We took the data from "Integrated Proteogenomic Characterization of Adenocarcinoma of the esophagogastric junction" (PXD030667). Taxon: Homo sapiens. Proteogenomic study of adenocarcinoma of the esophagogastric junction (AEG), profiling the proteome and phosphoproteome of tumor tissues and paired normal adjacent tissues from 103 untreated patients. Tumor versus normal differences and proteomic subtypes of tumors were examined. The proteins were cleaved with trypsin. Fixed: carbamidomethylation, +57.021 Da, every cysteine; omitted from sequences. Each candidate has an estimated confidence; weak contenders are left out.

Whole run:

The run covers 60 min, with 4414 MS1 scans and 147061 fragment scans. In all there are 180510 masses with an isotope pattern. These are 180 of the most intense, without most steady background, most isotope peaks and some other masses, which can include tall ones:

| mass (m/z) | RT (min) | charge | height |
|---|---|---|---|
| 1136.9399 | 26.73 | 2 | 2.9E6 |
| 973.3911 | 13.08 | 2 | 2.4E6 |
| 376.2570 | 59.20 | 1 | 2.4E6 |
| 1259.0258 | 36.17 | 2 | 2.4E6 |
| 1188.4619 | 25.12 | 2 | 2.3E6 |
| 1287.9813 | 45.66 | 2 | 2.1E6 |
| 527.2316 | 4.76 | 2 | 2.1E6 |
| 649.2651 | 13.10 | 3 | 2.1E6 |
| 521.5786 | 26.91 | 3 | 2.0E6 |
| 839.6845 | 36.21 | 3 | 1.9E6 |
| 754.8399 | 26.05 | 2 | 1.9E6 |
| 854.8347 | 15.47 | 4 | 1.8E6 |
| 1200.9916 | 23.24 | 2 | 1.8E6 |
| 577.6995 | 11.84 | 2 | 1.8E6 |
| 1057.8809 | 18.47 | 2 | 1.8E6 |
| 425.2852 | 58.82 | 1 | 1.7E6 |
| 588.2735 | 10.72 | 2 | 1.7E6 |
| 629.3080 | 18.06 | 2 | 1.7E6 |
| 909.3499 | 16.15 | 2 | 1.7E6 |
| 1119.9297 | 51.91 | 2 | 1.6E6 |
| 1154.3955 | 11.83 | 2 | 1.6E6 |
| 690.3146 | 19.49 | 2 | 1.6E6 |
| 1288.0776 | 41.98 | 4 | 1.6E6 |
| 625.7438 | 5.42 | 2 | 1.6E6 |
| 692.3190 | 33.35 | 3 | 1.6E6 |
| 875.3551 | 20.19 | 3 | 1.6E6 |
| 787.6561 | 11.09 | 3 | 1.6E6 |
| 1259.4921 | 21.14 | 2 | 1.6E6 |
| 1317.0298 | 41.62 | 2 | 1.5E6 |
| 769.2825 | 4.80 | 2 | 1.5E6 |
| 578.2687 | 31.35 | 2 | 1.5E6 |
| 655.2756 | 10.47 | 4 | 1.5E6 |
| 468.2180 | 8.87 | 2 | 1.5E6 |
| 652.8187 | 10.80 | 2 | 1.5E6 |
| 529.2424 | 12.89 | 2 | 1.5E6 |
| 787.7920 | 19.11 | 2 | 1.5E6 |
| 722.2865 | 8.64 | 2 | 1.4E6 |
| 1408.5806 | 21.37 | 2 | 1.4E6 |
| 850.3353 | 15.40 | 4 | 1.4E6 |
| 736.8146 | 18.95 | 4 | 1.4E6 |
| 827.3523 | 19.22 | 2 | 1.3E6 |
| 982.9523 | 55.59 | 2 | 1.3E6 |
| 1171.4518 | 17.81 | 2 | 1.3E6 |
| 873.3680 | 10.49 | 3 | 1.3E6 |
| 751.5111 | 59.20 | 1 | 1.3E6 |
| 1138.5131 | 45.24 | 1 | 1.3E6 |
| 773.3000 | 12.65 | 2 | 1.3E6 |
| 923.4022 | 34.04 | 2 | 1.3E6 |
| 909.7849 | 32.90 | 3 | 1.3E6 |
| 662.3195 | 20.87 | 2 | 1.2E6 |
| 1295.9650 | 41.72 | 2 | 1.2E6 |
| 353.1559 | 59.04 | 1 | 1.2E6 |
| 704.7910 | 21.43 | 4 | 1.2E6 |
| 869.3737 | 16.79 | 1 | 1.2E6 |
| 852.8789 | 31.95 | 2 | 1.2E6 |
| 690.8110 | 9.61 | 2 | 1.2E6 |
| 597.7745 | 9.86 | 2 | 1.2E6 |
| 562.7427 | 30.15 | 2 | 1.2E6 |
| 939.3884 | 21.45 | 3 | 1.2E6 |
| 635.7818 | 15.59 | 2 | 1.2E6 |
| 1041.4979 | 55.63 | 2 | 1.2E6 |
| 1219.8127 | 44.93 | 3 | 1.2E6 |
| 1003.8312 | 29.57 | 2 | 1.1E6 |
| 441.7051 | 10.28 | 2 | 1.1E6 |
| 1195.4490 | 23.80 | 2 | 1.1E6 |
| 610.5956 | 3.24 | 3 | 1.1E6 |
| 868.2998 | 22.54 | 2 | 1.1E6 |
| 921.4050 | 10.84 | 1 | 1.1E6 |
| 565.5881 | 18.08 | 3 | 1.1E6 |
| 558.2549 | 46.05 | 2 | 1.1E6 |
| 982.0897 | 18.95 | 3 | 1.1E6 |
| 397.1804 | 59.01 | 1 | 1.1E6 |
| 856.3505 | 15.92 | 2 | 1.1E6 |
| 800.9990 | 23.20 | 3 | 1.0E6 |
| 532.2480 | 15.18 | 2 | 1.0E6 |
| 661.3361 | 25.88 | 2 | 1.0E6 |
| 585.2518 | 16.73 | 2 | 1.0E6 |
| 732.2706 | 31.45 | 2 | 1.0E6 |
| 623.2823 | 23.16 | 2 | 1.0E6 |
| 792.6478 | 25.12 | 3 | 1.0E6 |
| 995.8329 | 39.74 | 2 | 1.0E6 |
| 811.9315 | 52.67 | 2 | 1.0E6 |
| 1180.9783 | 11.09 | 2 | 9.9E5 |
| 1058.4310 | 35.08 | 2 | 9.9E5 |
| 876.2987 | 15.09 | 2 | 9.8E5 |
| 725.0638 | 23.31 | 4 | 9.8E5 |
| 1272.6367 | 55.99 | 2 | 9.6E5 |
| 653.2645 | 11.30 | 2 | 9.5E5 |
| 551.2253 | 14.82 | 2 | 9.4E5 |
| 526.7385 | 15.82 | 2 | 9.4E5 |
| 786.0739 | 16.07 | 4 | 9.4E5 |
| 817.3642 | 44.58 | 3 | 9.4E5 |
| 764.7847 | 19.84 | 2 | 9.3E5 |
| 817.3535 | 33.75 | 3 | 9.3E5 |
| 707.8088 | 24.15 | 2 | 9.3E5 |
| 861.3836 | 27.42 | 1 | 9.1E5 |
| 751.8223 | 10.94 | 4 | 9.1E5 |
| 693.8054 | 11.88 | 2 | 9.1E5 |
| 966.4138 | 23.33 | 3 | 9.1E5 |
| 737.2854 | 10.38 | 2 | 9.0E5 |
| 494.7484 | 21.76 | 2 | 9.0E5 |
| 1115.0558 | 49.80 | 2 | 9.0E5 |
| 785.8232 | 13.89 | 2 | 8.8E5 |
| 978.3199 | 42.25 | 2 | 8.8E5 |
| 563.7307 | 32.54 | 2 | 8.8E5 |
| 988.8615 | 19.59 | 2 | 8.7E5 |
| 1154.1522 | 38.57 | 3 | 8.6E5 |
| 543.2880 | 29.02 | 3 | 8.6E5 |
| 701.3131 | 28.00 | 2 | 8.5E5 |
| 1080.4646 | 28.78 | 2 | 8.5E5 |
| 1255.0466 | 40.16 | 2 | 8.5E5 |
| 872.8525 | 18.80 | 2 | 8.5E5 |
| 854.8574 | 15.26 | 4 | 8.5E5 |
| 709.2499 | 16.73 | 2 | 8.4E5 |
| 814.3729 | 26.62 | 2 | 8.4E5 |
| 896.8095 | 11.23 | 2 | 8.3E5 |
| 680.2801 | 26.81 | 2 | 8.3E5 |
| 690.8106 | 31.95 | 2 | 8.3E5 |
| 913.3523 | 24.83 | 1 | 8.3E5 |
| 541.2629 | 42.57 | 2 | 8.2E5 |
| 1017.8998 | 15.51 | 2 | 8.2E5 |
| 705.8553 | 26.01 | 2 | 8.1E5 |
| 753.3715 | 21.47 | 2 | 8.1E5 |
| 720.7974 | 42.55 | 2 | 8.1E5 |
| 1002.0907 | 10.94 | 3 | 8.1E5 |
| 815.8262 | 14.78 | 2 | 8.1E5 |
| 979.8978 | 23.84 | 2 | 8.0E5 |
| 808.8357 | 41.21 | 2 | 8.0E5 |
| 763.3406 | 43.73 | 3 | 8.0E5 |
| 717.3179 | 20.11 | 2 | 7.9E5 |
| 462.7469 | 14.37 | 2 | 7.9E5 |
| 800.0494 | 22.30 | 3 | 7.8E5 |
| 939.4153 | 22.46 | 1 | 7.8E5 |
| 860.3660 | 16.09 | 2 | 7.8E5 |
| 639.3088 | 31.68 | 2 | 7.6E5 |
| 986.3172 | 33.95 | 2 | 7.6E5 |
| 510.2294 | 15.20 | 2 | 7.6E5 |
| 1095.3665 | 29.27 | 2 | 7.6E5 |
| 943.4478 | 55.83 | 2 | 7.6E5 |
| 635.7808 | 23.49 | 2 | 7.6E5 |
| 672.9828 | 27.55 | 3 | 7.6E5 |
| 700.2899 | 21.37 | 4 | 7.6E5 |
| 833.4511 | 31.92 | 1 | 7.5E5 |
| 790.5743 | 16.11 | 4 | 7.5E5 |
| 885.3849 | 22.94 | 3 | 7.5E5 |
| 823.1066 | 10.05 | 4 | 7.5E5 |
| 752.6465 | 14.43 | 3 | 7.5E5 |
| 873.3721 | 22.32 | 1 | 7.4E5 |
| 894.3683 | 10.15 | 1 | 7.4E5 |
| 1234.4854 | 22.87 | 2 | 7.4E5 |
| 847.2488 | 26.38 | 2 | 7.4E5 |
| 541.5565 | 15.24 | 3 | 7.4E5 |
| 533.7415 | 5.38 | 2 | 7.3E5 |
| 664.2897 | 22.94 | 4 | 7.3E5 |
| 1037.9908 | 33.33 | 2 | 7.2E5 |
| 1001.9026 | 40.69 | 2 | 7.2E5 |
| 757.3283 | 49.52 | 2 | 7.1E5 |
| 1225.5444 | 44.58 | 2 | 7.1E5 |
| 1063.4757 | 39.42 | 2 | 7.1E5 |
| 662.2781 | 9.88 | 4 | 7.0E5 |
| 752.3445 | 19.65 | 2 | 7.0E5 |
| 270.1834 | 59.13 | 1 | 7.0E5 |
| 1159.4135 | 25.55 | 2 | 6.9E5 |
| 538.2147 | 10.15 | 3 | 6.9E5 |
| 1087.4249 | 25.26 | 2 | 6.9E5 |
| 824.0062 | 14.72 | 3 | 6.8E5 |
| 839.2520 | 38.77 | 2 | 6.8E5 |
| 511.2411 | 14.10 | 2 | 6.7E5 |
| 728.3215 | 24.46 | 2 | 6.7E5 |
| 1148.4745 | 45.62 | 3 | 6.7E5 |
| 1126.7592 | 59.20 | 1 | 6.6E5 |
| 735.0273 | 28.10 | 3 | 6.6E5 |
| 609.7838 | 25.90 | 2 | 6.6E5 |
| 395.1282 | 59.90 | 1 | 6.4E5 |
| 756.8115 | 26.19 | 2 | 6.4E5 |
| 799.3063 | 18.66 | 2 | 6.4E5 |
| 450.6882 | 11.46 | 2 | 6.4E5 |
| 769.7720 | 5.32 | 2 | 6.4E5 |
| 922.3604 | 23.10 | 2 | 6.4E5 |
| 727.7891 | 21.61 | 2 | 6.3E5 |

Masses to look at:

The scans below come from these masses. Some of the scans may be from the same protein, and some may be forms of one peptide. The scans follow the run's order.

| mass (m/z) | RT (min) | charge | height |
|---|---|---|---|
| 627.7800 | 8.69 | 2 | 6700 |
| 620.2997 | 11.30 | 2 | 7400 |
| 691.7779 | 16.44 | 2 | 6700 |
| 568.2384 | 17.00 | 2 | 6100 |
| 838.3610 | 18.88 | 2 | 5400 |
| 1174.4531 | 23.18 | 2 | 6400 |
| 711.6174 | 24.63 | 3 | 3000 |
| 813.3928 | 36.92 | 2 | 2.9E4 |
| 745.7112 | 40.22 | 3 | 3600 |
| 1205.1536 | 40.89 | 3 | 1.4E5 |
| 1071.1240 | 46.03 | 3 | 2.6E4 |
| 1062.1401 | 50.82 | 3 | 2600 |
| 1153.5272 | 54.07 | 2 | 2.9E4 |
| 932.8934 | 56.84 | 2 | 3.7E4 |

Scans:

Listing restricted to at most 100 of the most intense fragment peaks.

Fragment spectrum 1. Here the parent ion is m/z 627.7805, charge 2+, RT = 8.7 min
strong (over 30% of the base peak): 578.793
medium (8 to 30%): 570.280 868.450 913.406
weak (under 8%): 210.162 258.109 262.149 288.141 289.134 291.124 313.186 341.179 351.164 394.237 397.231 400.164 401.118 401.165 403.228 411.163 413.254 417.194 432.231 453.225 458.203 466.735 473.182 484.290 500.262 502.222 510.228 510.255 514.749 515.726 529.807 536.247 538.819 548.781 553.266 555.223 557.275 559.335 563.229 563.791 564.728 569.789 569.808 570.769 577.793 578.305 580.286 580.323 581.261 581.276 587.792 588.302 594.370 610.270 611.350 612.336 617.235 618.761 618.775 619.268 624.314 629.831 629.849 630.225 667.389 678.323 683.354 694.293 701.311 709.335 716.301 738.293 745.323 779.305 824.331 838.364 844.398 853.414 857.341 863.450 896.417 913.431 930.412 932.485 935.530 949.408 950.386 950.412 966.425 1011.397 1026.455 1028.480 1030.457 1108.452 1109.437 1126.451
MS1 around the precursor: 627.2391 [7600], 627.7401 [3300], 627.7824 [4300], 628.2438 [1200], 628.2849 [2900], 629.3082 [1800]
Proposed sequence: KCQEQAVS[Phospho]PK (prob. 0.99)
Source protein: RAB6-interacting golgin (GORAB, Q5T7V8)
Annotation: 411.163 y3; 510.228 y4; 581.276 y5; 709.335 y6; 838.364 y7; 966.425 y8; 1126.451 y9; 289.134 b2; 417.194 b3; 745.323 b6; 844.398 b7; 1011.397 b8; 1108.452 b9; 313.186 y3-H3PO4; 611.350 y6-H3PO4; 868.450 y8-H3PO4; 949.408 y8-NH3; 1028.480 y9-H3PO4; 1109.437 y9-NH3; 514.749 y9-H3PO4 2+; 555.223 y9-NH3 2+; 400.164 b3-NH3; 913.431 b8-H3PO4; 578.793 p-H3PO4 2+; 618.775 p-H2O 2+; 619.268 p-NH3 2+; 258.109 int QE

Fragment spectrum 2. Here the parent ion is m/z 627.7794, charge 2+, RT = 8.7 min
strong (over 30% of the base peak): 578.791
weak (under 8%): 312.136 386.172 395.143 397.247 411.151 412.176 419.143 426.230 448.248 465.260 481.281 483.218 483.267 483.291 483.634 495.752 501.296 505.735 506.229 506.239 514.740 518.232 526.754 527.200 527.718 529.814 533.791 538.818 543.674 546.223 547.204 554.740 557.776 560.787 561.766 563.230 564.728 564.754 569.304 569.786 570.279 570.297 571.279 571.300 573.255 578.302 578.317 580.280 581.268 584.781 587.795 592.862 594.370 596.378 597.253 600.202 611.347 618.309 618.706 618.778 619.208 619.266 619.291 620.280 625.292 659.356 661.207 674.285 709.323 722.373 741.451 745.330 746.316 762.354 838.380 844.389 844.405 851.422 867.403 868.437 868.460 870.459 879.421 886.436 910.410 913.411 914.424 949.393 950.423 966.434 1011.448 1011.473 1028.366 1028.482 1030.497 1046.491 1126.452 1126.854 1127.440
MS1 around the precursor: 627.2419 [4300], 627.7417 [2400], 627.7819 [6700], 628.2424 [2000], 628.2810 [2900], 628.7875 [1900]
Same precursor as scan 1 and at about the same time. Shared peaks include that scan's b6, b7, y5, y6, y7, y8 and y9.
Proposed sequence: KCQEQAVS[Phospho]PK (prob. 0.99)
Source protein: RAB6-interacting golgin (GORAB, Q5T7V8)
Annotation: 581.268 y5; 709.323 y6; 838.380 y7; 966.434 y8; 1126.452 y9; 674.285 b5; 745.330 b6; 844.405 b7; 483.291 y5-H3PO4; 611.347 y6-H3PO4; 868.460 y8-H3PO4; 949.393 y8-NH3; 1028.482 y9-H3PO4; 514.740 y9-H3PO4 2+; 913.411 b8-H3PO4; 505.735 b9-H3PO4 2+; 546.223 b9-NH3 2+; 578.791 p-H3PO4 2+; 618.778 p-H2O 2+; 619.266 p-NH3 2+; 506.239 b9-H3PO4 2+ iso1

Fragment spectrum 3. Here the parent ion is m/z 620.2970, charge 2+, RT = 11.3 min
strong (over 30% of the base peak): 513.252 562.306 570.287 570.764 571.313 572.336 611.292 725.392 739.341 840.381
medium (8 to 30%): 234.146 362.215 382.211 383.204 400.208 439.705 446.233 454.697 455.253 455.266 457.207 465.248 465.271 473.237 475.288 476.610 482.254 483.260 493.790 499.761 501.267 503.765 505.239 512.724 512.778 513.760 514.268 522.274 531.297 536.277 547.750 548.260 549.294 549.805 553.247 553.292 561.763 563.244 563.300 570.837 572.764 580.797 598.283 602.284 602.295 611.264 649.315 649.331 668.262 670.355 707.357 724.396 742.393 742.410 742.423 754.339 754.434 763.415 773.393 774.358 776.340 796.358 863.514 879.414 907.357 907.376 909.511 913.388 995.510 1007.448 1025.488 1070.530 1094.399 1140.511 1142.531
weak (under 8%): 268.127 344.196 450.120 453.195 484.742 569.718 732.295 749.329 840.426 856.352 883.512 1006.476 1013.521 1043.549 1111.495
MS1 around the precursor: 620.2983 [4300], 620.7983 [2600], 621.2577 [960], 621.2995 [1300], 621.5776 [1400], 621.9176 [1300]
Proposed sequence: VDGKTS[Phospho]PIQSK (prob. 0.98)
Source protein: Growth arrest-specific protein 2 (GAS2, O43903)
Annotation: 234.146 y2; 475.288 y4; 572.336 y5; 739.341 y6; 840.381 y7; 484.742 y8 2+; 1025.488 y9; 513.252 y9 2+; 1140.511 y10; 570.764 y10 2+; 501.267 b5; 668.262 b6; 439.705 b8 2+; 1006.476 b9; 344.196 y3-H2O; 742.410 y7-H3PO4; 561.763 y10-H2O 2+; 382.211 b4-H2O; 483.260 b5-H2O; 570.287 b6-H3PO4; 995.510 b10-H3PO4; 571.313 p-H3PO4 2+; 611.292 p-H2O 2+

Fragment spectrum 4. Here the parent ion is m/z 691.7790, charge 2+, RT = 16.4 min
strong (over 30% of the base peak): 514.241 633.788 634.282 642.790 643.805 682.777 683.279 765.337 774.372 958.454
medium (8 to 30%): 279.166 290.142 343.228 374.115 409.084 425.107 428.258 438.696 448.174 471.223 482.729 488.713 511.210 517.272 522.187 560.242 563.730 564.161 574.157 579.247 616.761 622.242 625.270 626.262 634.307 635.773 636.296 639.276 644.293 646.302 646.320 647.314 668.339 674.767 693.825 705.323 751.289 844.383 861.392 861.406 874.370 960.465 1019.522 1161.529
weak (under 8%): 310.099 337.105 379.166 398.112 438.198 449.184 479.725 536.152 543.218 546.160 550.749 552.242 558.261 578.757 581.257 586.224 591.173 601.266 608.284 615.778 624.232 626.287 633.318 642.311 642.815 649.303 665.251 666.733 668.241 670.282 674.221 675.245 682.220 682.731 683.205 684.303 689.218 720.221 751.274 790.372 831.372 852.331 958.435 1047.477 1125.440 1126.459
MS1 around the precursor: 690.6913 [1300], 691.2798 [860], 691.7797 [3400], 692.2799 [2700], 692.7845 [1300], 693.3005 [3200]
Proposed sequence: QES[Phospho]PSQENIDR (prob. 0.99)
Source protein: NEDD8 ultimate buster 1 (NUB1, Q9Y5A7)
Annotation: 290.142 y2; 517.272 y4; 646.320 y5; 774.372 y6; 861.406 y7; 958.454 y8; 479.725 y8 2+; 1125.440 y9; 425.107 b3; 844.383 y7-NH3; 471.223 y8-NH3 2+; 514.241 y9-H3PO4 2+; 578.757 y10-H3PO4 2+; 511.210 b5-H3PO4; 591.173 b5-H2O; 639.276 b6-H3PO4; 720.221 b6-NH3; 642.790 p-H3PO4 2+; 682.777 p-H2O 2+; 683.279 p-NH3 2+

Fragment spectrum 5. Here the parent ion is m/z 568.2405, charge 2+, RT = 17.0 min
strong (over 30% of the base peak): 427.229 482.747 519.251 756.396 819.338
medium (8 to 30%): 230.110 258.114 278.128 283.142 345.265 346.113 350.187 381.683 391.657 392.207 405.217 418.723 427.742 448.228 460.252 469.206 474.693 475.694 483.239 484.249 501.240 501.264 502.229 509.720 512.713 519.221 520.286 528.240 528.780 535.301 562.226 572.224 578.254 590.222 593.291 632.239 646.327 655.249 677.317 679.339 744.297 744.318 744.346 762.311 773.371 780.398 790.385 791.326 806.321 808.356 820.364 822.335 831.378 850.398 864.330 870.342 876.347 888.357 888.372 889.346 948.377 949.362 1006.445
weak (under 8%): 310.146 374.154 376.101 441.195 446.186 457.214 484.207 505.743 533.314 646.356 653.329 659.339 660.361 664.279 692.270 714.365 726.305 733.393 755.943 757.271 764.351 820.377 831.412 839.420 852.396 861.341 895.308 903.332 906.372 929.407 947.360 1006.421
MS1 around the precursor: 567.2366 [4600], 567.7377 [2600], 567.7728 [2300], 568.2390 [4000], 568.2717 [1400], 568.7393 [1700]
Proposed sequence: AHS[Phospho]LTTAGSPN (prob. 0.95)
Source protein: 1-phosphatidylinositol 4,5-bisphosphate phosphodiesterase epsilon-1 (PLCE1, Q9P212)
Annotation: 230.110 y2; 376.101 b3; 590.222 b5; 762.311 b7; 819.338 b8; 906.372 b9; 528.240 y6-H2O; 278.128 b3-H3PO4; 572.224 b5-H2O; 593.291 b6-H3PO4; 744.318 b7-H2O; 888.357 b9-H2O; 519.251 p-H3PO4 2+

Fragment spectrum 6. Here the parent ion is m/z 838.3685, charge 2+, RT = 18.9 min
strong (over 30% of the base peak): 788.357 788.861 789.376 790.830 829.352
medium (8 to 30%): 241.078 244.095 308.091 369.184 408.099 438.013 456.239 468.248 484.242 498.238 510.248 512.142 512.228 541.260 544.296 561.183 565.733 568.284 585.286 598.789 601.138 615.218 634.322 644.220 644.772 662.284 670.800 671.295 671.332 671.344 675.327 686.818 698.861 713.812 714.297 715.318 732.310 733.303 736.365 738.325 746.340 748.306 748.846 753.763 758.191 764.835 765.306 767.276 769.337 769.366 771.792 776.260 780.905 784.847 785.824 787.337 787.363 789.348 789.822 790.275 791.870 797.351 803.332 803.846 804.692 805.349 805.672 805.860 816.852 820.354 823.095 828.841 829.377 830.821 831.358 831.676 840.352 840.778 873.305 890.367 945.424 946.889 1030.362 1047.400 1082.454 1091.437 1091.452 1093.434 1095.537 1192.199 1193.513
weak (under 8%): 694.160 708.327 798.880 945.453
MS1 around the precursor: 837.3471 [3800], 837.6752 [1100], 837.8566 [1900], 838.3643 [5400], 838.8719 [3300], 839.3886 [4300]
Proposed sequence: PSADLTNSSAPS[Phospho]PSHK (prob. 0.90); else PSADLTNSSAPSPS[Phospho]HK (prob. 0.10)
Source protein: Serine/threonine-protein kinase MARK2 (MARK2, Q7KZI7)
Annotation (top candidate): 468.248 y4; 732.310 y6; 803.332 y7; 890.367 y8; 1091.452 y10; 746.340 y14 2+; 484.242 b5; 585.286 b6; 765.306 b15 2+; 634.322 y6-H3PO4; 714.297 y6-H2O; 644.772 y12-NH3 2+; 769.337 b8-NH3; 789.376 p-H3PO4 2+; 829.377 p-H2O 2+

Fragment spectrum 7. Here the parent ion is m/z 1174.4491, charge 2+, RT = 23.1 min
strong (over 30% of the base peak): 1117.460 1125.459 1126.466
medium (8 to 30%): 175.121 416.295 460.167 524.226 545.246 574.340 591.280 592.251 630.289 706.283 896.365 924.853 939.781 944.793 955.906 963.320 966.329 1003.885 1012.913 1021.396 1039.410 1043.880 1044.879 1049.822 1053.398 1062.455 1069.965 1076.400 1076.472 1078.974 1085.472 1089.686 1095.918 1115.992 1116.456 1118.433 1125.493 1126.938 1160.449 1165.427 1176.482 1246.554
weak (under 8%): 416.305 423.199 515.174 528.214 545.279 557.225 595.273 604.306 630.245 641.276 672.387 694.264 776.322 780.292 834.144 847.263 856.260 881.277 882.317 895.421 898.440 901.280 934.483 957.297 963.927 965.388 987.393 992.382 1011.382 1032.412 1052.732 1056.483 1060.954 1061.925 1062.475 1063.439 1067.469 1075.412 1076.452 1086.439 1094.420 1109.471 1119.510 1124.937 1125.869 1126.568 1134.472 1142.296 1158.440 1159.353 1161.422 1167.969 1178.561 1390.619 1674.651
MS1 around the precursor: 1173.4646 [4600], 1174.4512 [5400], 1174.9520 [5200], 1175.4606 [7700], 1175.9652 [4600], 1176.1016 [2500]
Proposed sequence: not identified

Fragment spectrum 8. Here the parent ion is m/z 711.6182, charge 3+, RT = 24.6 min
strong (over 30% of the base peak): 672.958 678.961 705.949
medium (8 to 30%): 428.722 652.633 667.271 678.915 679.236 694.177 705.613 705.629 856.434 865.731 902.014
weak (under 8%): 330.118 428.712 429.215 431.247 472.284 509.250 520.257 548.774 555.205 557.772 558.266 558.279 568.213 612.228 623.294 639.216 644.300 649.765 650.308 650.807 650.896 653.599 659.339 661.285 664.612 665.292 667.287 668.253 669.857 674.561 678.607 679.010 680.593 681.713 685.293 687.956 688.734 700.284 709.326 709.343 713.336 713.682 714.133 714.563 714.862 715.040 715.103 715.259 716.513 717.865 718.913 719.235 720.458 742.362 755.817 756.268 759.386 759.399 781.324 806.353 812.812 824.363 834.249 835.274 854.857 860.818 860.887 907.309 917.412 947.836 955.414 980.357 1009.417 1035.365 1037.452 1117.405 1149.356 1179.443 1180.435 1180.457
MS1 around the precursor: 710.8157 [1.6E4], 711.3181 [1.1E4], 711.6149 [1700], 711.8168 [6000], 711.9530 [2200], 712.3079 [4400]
Proposed sequence: GRNS[Phospho]ATS[Phospho]ADEQPHIGNYR (prob. 0.50); else GRNS[Phospho]AT[Phospho]SADEQPHIGNYR (prob. 0.25); else GRNSAT[Phospho]S[Phospho]ADEQPHIGNYR (prob. 0.10)
Source protein: Serine/threonine-protein kinase MARK2 (MARK2, Q7KZI7)
Annotation (top candidate): 509.250 y4; 759.386 y6; 856.434 y7; 428.722 y7 2+; 650.308 y11 2+; 834.249 b7; 1149.356 b10; 639.216 b11 2+; 756.268 b13 2+; 812.812 b14 2+; 742.362 y6-NH3; 1179.443 b11-H3PO4; 679.236 b12-NH3 2+; 678.961 p-H3PO4 3+; 705.613 p-H2O 3+; 705.949 p-NH3 3+; 650.807 y11 2+ iso1; 1180.457 b11-H3PO4 iso1

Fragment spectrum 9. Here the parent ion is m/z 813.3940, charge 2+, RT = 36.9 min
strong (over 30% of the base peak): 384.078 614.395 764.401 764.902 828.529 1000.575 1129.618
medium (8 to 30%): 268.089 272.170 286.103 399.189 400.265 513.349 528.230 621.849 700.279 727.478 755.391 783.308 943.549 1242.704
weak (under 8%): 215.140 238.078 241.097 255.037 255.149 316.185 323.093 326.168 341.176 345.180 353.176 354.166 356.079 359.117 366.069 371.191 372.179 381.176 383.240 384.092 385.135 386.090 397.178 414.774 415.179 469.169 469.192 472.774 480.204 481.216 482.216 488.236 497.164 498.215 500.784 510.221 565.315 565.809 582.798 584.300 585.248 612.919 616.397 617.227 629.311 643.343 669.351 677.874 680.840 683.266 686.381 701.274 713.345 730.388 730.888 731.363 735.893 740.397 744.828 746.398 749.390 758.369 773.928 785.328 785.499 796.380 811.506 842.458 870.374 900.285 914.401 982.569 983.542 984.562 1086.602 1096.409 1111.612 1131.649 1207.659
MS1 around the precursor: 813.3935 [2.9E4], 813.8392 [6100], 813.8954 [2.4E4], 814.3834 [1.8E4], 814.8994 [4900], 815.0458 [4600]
Proposed sequence: SS[Phospho]ELEGDTITLKPR (prob. 0.75); else S[Phospho]SELEGDTITLKPR (prob. 0.25)
Source protein: Serine/threonine-protein kinase MARK2 (MARK2, Q7KZI7)
Annotation (top candidate): 272.170 y2; 400.265 y3; 513.349 y4; 614.395 y5; 727.478 y6; 828.529 y7; 414.774 y7 2+; 943.549 y8; 1000.575 y9; 500.784 y9 2+; 1129.618 y10; 565.315 y10 2+; 1242.704 y11; 621.849 y11 2+; 686.381 y12 2+; 255.037 b2; 384.078 b3; 497.164 b4; 255.149 y2-NH3; 383.240 y3-NH3; 811.506 y7-NH3; 982.569 y9-H2O; 983.542 y9-NH3; 1111.612 y10-H2O; 677.874 y12-NH3 2+; 286.103 b3-H3PO4; 366.069 b3-H2O; 399.189 b4-H3PO4; 528.230 b5-H3PO4; 585.248 b6-H3PO4; 700.279 b7-H3PO4; 914.401 b9-H3PO4; 356.079 a3; 469.169 a4; 764.401 p-H3PO4 2+; 215.140 int TI; 316.185 int TIT; 415.179 int LEGD; 764.902 p-H3PO4 2+ iso1

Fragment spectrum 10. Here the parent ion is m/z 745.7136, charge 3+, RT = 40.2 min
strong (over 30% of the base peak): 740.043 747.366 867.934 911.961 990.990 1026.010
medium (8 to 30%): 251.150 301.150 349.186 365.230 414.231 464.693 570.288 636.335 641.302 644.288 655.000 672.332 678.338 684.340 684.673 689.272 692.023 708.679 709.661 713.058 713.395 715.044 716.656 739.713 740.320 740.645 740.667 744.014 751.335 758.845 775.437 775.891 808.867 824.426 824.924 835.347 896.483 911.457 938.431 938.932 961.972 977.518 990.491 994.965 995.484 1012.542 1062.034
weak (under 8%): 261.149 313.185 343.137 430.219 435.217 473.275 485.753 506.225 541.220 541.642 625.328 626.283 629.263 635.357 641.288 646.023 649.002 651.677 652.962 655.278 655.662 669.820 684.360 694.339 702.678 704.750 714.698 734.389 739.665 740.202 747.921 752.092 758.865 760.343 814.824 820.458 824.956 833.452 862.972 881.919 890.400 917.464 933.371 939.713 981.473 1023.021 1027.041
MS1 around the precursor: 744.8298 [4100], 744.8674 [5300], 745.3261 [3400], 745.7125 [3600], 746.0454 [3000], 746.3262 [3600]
Proposed sequence: LAAGTSSPIRPVSS[Phospho]PVLSSSNK (prob. 0.70); else LAAGTSSPIRPVS[Phospho]SPVLSSSNK (prob. 0.15)
Source protein: 1-phosphatidylinositol 4,5-bisphosphate phosphodiesterase epsilon-1 (PLCE1, Q9P212)
Annotation (top candidate): 435.217 y4; 734.389 y7; 641.302 y12 2+; 775.891 y14 2+; 824.426 y15 2+; 867.934 y16 2+; 911.457 y17 2+; 961.972 y18 2+; 990.491 y19 2+; 1026.010 y20 2+; 684.340 y20 3+; 313.185 b4; 414.231 b5; 775.437 y15-H3PO4 2+; 981.473 y19-H2O 2+; 1012.542 y21-H3PO4 2+; 570.288 b7-H2O; 694.339 b14-NH3 2+; 713.058 p-H3PO4 3+; 739.713 p-H2O 3+; 740.043 p-NH3 3+; 301.150 int AAGT; 684.673 y20 3+ iso1; 713.395 p-H3PO4 3+ iso1; 824.924 y15 2+ iso1; 911.961 y17 2+ iso1; 990.990 y19 2+ iso1

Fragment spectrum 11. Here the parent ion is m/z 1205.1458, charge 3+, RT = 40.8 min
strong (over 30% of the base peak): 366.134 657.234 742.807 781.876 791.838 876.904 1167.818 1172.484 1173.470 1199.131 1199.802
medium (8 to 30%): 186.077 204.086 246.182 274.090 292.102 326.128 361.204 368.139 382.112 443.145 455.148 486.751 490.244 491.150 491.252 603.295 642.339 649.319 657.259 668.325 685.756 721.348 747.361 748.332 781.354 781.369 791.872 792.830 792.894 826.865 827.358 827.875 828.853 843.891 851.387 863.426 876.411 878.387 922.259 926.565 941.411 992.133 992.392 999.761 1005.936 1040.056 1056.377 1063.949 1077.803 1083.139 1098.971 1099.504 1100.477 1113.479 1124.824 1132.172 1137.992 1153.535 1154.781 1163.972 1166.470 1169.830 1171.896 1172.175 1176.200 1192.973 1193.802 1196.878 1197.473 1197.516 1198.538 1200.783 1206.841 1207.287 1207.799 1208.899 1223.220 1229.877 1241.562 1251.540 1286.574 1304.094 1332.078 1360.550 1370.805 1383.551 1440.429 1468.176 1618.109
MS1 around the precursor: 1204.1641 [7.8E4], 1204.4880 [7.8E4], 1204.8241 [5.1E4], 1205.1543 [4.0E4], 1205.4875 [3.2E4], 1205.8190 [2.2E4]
Proposed sequence: not identified

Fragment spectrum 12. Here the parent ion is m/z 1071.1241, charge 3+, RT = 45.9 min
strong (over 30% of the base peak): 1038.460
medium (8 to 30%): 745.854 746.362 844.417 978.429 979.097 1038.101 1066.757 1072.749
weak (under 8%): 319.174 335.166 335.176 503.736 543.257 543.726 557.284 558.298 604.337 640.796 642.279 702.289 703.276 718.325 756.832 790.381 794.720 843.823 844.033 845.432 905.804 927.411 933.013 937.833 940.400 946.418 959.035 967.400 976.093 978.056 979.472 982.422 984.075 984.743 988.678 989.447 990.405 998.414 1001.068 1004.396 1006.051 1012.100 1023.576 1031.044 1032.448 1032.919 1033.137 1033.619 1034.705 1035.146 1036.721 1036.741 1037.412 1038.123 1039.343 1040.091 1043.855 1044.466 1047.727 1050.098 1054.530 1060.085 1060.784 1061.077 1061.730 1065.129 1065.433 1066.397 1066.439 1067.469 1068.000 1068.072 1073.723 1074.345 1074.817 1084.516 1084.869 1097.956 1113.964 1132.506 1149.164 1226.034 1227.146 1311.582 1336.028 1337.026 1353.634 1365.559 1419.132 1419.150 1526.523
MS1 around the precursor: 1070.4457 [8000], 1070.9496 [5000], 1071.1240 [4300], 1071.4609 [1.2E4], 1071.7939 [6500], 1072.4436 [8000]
Proposed sequence: none found

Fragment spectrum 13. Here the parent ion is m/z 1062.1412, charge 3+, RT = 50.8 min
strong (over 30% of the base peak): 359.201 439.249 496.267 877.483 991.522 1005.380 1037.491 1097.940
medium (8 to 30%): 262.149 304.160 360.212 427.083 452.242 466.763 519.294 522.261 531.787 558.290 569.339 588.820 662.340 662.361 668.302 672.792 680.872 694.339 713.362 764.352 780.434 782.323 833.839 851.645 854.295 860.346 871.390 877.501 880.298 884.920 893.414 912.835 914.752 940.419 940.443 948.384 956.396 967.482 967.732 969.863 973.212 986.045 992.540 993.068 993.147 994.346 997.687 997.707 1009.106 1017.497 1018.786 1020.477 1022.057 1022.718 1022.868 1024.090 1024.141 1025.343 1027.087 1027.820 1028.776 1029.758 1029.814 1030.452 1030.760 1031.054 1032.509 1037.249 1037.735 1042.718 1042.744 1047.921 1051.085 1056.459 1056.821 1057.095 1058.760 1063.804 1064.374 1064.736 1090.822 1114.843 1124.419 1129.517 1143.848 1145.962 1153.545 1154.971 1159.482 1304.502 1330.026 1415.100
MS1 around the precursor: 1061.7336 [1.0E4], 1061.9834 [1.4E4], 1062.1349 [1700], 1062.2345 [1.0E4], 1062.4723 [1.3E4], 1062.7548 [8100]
Proposed sequence: S[Phospho]GSDPQDINEQEESEVNAIANPPNPLPSR (prob. 0.60); else SGS[Phospho]DPQDINEQEESEVNAIANPPNPLPSR (prob. 0.30)
Source protein: 1-phosphatidylinositol 4,5-bisphosphate phosphodiesterase epsilon-1 (PLCE1, Q9P212)
Annotation (top candidate): 262.149 y2; 359.201 y3; 569.339 y5; 780.434 y7; 877.483 y8; 439.249 y8 2+; 991.522 y9; 496.267 y9 2+; 531.787 y10 2+; 680.872 y13 2+; 967.482 y18 2+; 427.083 b4; 880.298 b8; 994.346 b9; 782.323 b8-H3PO4; 1056.459 p-NH3 3+

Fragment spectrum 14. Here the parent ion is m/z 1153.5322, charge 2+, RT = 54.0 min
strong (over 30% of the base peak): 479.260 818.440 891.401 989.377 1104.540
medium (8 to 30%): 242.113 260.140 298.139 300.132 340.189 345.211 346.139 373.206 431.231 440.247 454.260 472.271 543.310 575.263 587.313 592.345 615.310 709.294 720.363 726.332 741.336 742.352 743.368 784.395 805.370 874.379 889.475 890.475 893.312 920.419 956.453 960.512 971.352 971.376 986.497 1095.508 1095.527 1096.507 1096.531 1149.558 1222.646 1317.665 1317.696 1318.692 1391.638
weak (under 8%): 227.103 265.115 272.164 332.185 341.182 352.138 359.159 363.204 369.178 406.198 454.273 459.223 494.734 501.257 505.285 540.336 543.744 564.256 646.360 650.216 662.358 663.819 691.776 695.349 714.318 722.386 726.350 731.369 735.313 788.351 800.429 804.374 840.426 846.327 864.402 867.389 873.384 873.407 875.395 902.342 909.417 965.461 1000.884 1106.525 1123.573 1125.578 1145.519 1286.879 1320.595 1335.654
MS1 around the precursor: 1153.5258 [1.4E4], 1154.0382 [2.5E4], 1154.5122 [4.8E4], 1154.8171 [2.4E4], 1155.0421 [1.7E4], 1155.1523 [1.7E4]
Proposed sequence: KLDT[Phospho]FCGSPPYAAPELFQGK (prob. 0.80); else KLDTFCGS[Phospho]PPYAAPELFQGK (prob. 0.15)
Source protein: Serine/threonine-protein kinase MARK2 (MARK2, Q7KZI7) (or a close relative)
Annotation (top candidate): 479.260 y4; 592.345 y5; 818.440 y7; 889.475 y8; 960.512 y9; 1123.573 y10; 731.369 y14 2+; 902.342 b7; 989.377 b8; 709.294 b12 2+; 800.429 y7-H2O; 340.189 b3-NH3; 440.247 b4-H3PO4; 587.313 b5-H3PO4; 804.374 b7-H3PO4; 891.401 b8-H3PO4; 1104.540 p-H3PO4 2+; 242.113 int GSP; 298.139 int APE; 369.178 int AAPE; 615.310 int PELFQ; 890.475 y8 iso1

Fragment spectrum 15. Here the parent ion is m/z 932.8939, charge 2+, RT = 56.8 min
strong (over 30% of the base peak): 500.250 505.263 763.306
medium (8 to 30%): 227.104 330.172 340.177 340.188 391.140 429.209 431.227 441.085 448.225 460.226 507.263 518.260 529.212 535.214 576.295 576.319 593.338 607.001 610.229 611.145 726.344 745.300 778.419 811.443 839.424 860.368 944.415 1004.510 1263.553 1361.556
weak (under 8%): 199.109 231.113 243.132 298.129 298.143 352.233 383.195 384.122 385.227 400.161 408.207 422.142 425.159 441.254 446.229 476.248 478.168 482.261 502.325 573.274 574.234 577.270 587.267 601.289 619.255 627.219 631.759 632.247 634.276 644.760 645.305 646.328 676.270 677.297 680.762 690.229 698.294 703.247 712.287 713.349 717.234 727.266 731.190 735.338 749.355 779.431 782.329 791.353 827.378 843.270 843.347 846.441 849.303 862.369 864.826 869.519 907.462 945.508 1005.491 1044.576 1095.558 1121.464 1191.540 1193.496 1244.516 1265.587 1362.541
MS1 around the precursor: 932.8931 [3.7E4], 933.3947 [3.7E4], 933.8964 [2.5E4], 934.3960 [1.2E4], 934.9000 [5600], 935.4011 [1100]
Proposed sequence: LDT[Phospho]FCGSPPYAAPELF (prob. 0.50); else LDTFCGS[Phospho]PPYAAPELF (prob. 0.40)
Source protein: Serine/threonine-protein kinase MARK2 (MARK2, Q7KZI7) (or a close relative)
Annotation (top candidate): 408.207 y3; 505.263 y4; 576.295 y5; 907.462 y8; 1004.510 y9; 717.234 b5; 619.255 b5-H3PO4; 676.270 b6-H3PO4; 763.306 b7-H3PO4; 843.270 b7-H2O; 860.368 b8-H3PO4; 340.188 int PEL; 429.209 int PPYA; 500.250 int PPYAA

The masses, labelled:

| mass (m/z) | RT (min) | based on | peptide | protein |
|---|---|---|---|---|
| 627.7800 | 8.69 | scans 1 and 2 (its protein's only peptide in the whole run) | KCQEQAVS[Phospho]PK | GORAB (rests on one peptide) |
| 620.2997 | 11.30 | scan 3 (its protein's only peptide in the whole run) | VDGKTS[Phospho]PIQSK | GAS2 (rests on one peptide) |
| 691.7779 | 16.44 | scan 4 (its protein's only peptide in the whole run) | QES[Phospho]PSQENIDR | NUB1 (rests on one peptide) |
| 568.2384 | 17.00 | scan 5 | AHS[Phospho]LTTAGSPN | PLCE1 |
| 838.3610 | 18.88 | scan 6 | PSADLTNSSAPS[Phospho]PSHK (site uncertain) | MARK2 |
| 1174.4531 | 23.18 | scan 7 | unlabelled | - |
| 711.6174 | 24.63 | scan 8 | GRNS[Phospho]ATS[Phospho]ADEQPHIGNYR (site uncertain) | MARK2 |
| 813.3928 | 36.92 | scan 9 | SS[Phospho]ELEGDTITLKPR (site uncertain) | MARK2 |
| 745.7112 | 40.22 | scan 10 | LAAGTSSPIRPVSS[Phospho]PVLSSSNK (site uncertain) | PLCE1 |
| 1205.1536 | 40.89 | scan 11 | unlabelled | - |
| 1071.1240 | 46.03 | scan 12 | unlabelled | - |
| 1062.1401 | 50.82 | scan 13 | S[Phospho]GSDPQDINEQEESEVNAIANPPNPLPSR (site uncertain) | PLCE1 |
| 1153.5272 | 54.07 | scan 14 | KLDT[Phospho]FCGSPPYAAPELFQGK (site uncertain) | MARK2 (or a close relative) |
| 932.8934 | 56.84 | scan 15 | LDT[Phospho]FCGSPPYAAPELF (site uncertain) | MARK2 (or a close relative) |

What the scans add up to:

- Scans 5, 10 and 13: 3 peptides of 1-phosphatidylinositol 4,5-bisphosphate phosphodiesterase epsilon-1 (PLCE1, Q9P212). These scans cover residues 1119-1147 and 1149-1181 of its 2302 residues.
- Scans 6, 8, 9, 14 and 15: 5 peptides of Serine/threonine-protein kinase MARK2 (MARK2, Q7KZI7). These scans cover residues 37-54, 205-224 and 365-394 of its 788 residues. 2 of the peptides could also come from a close relative.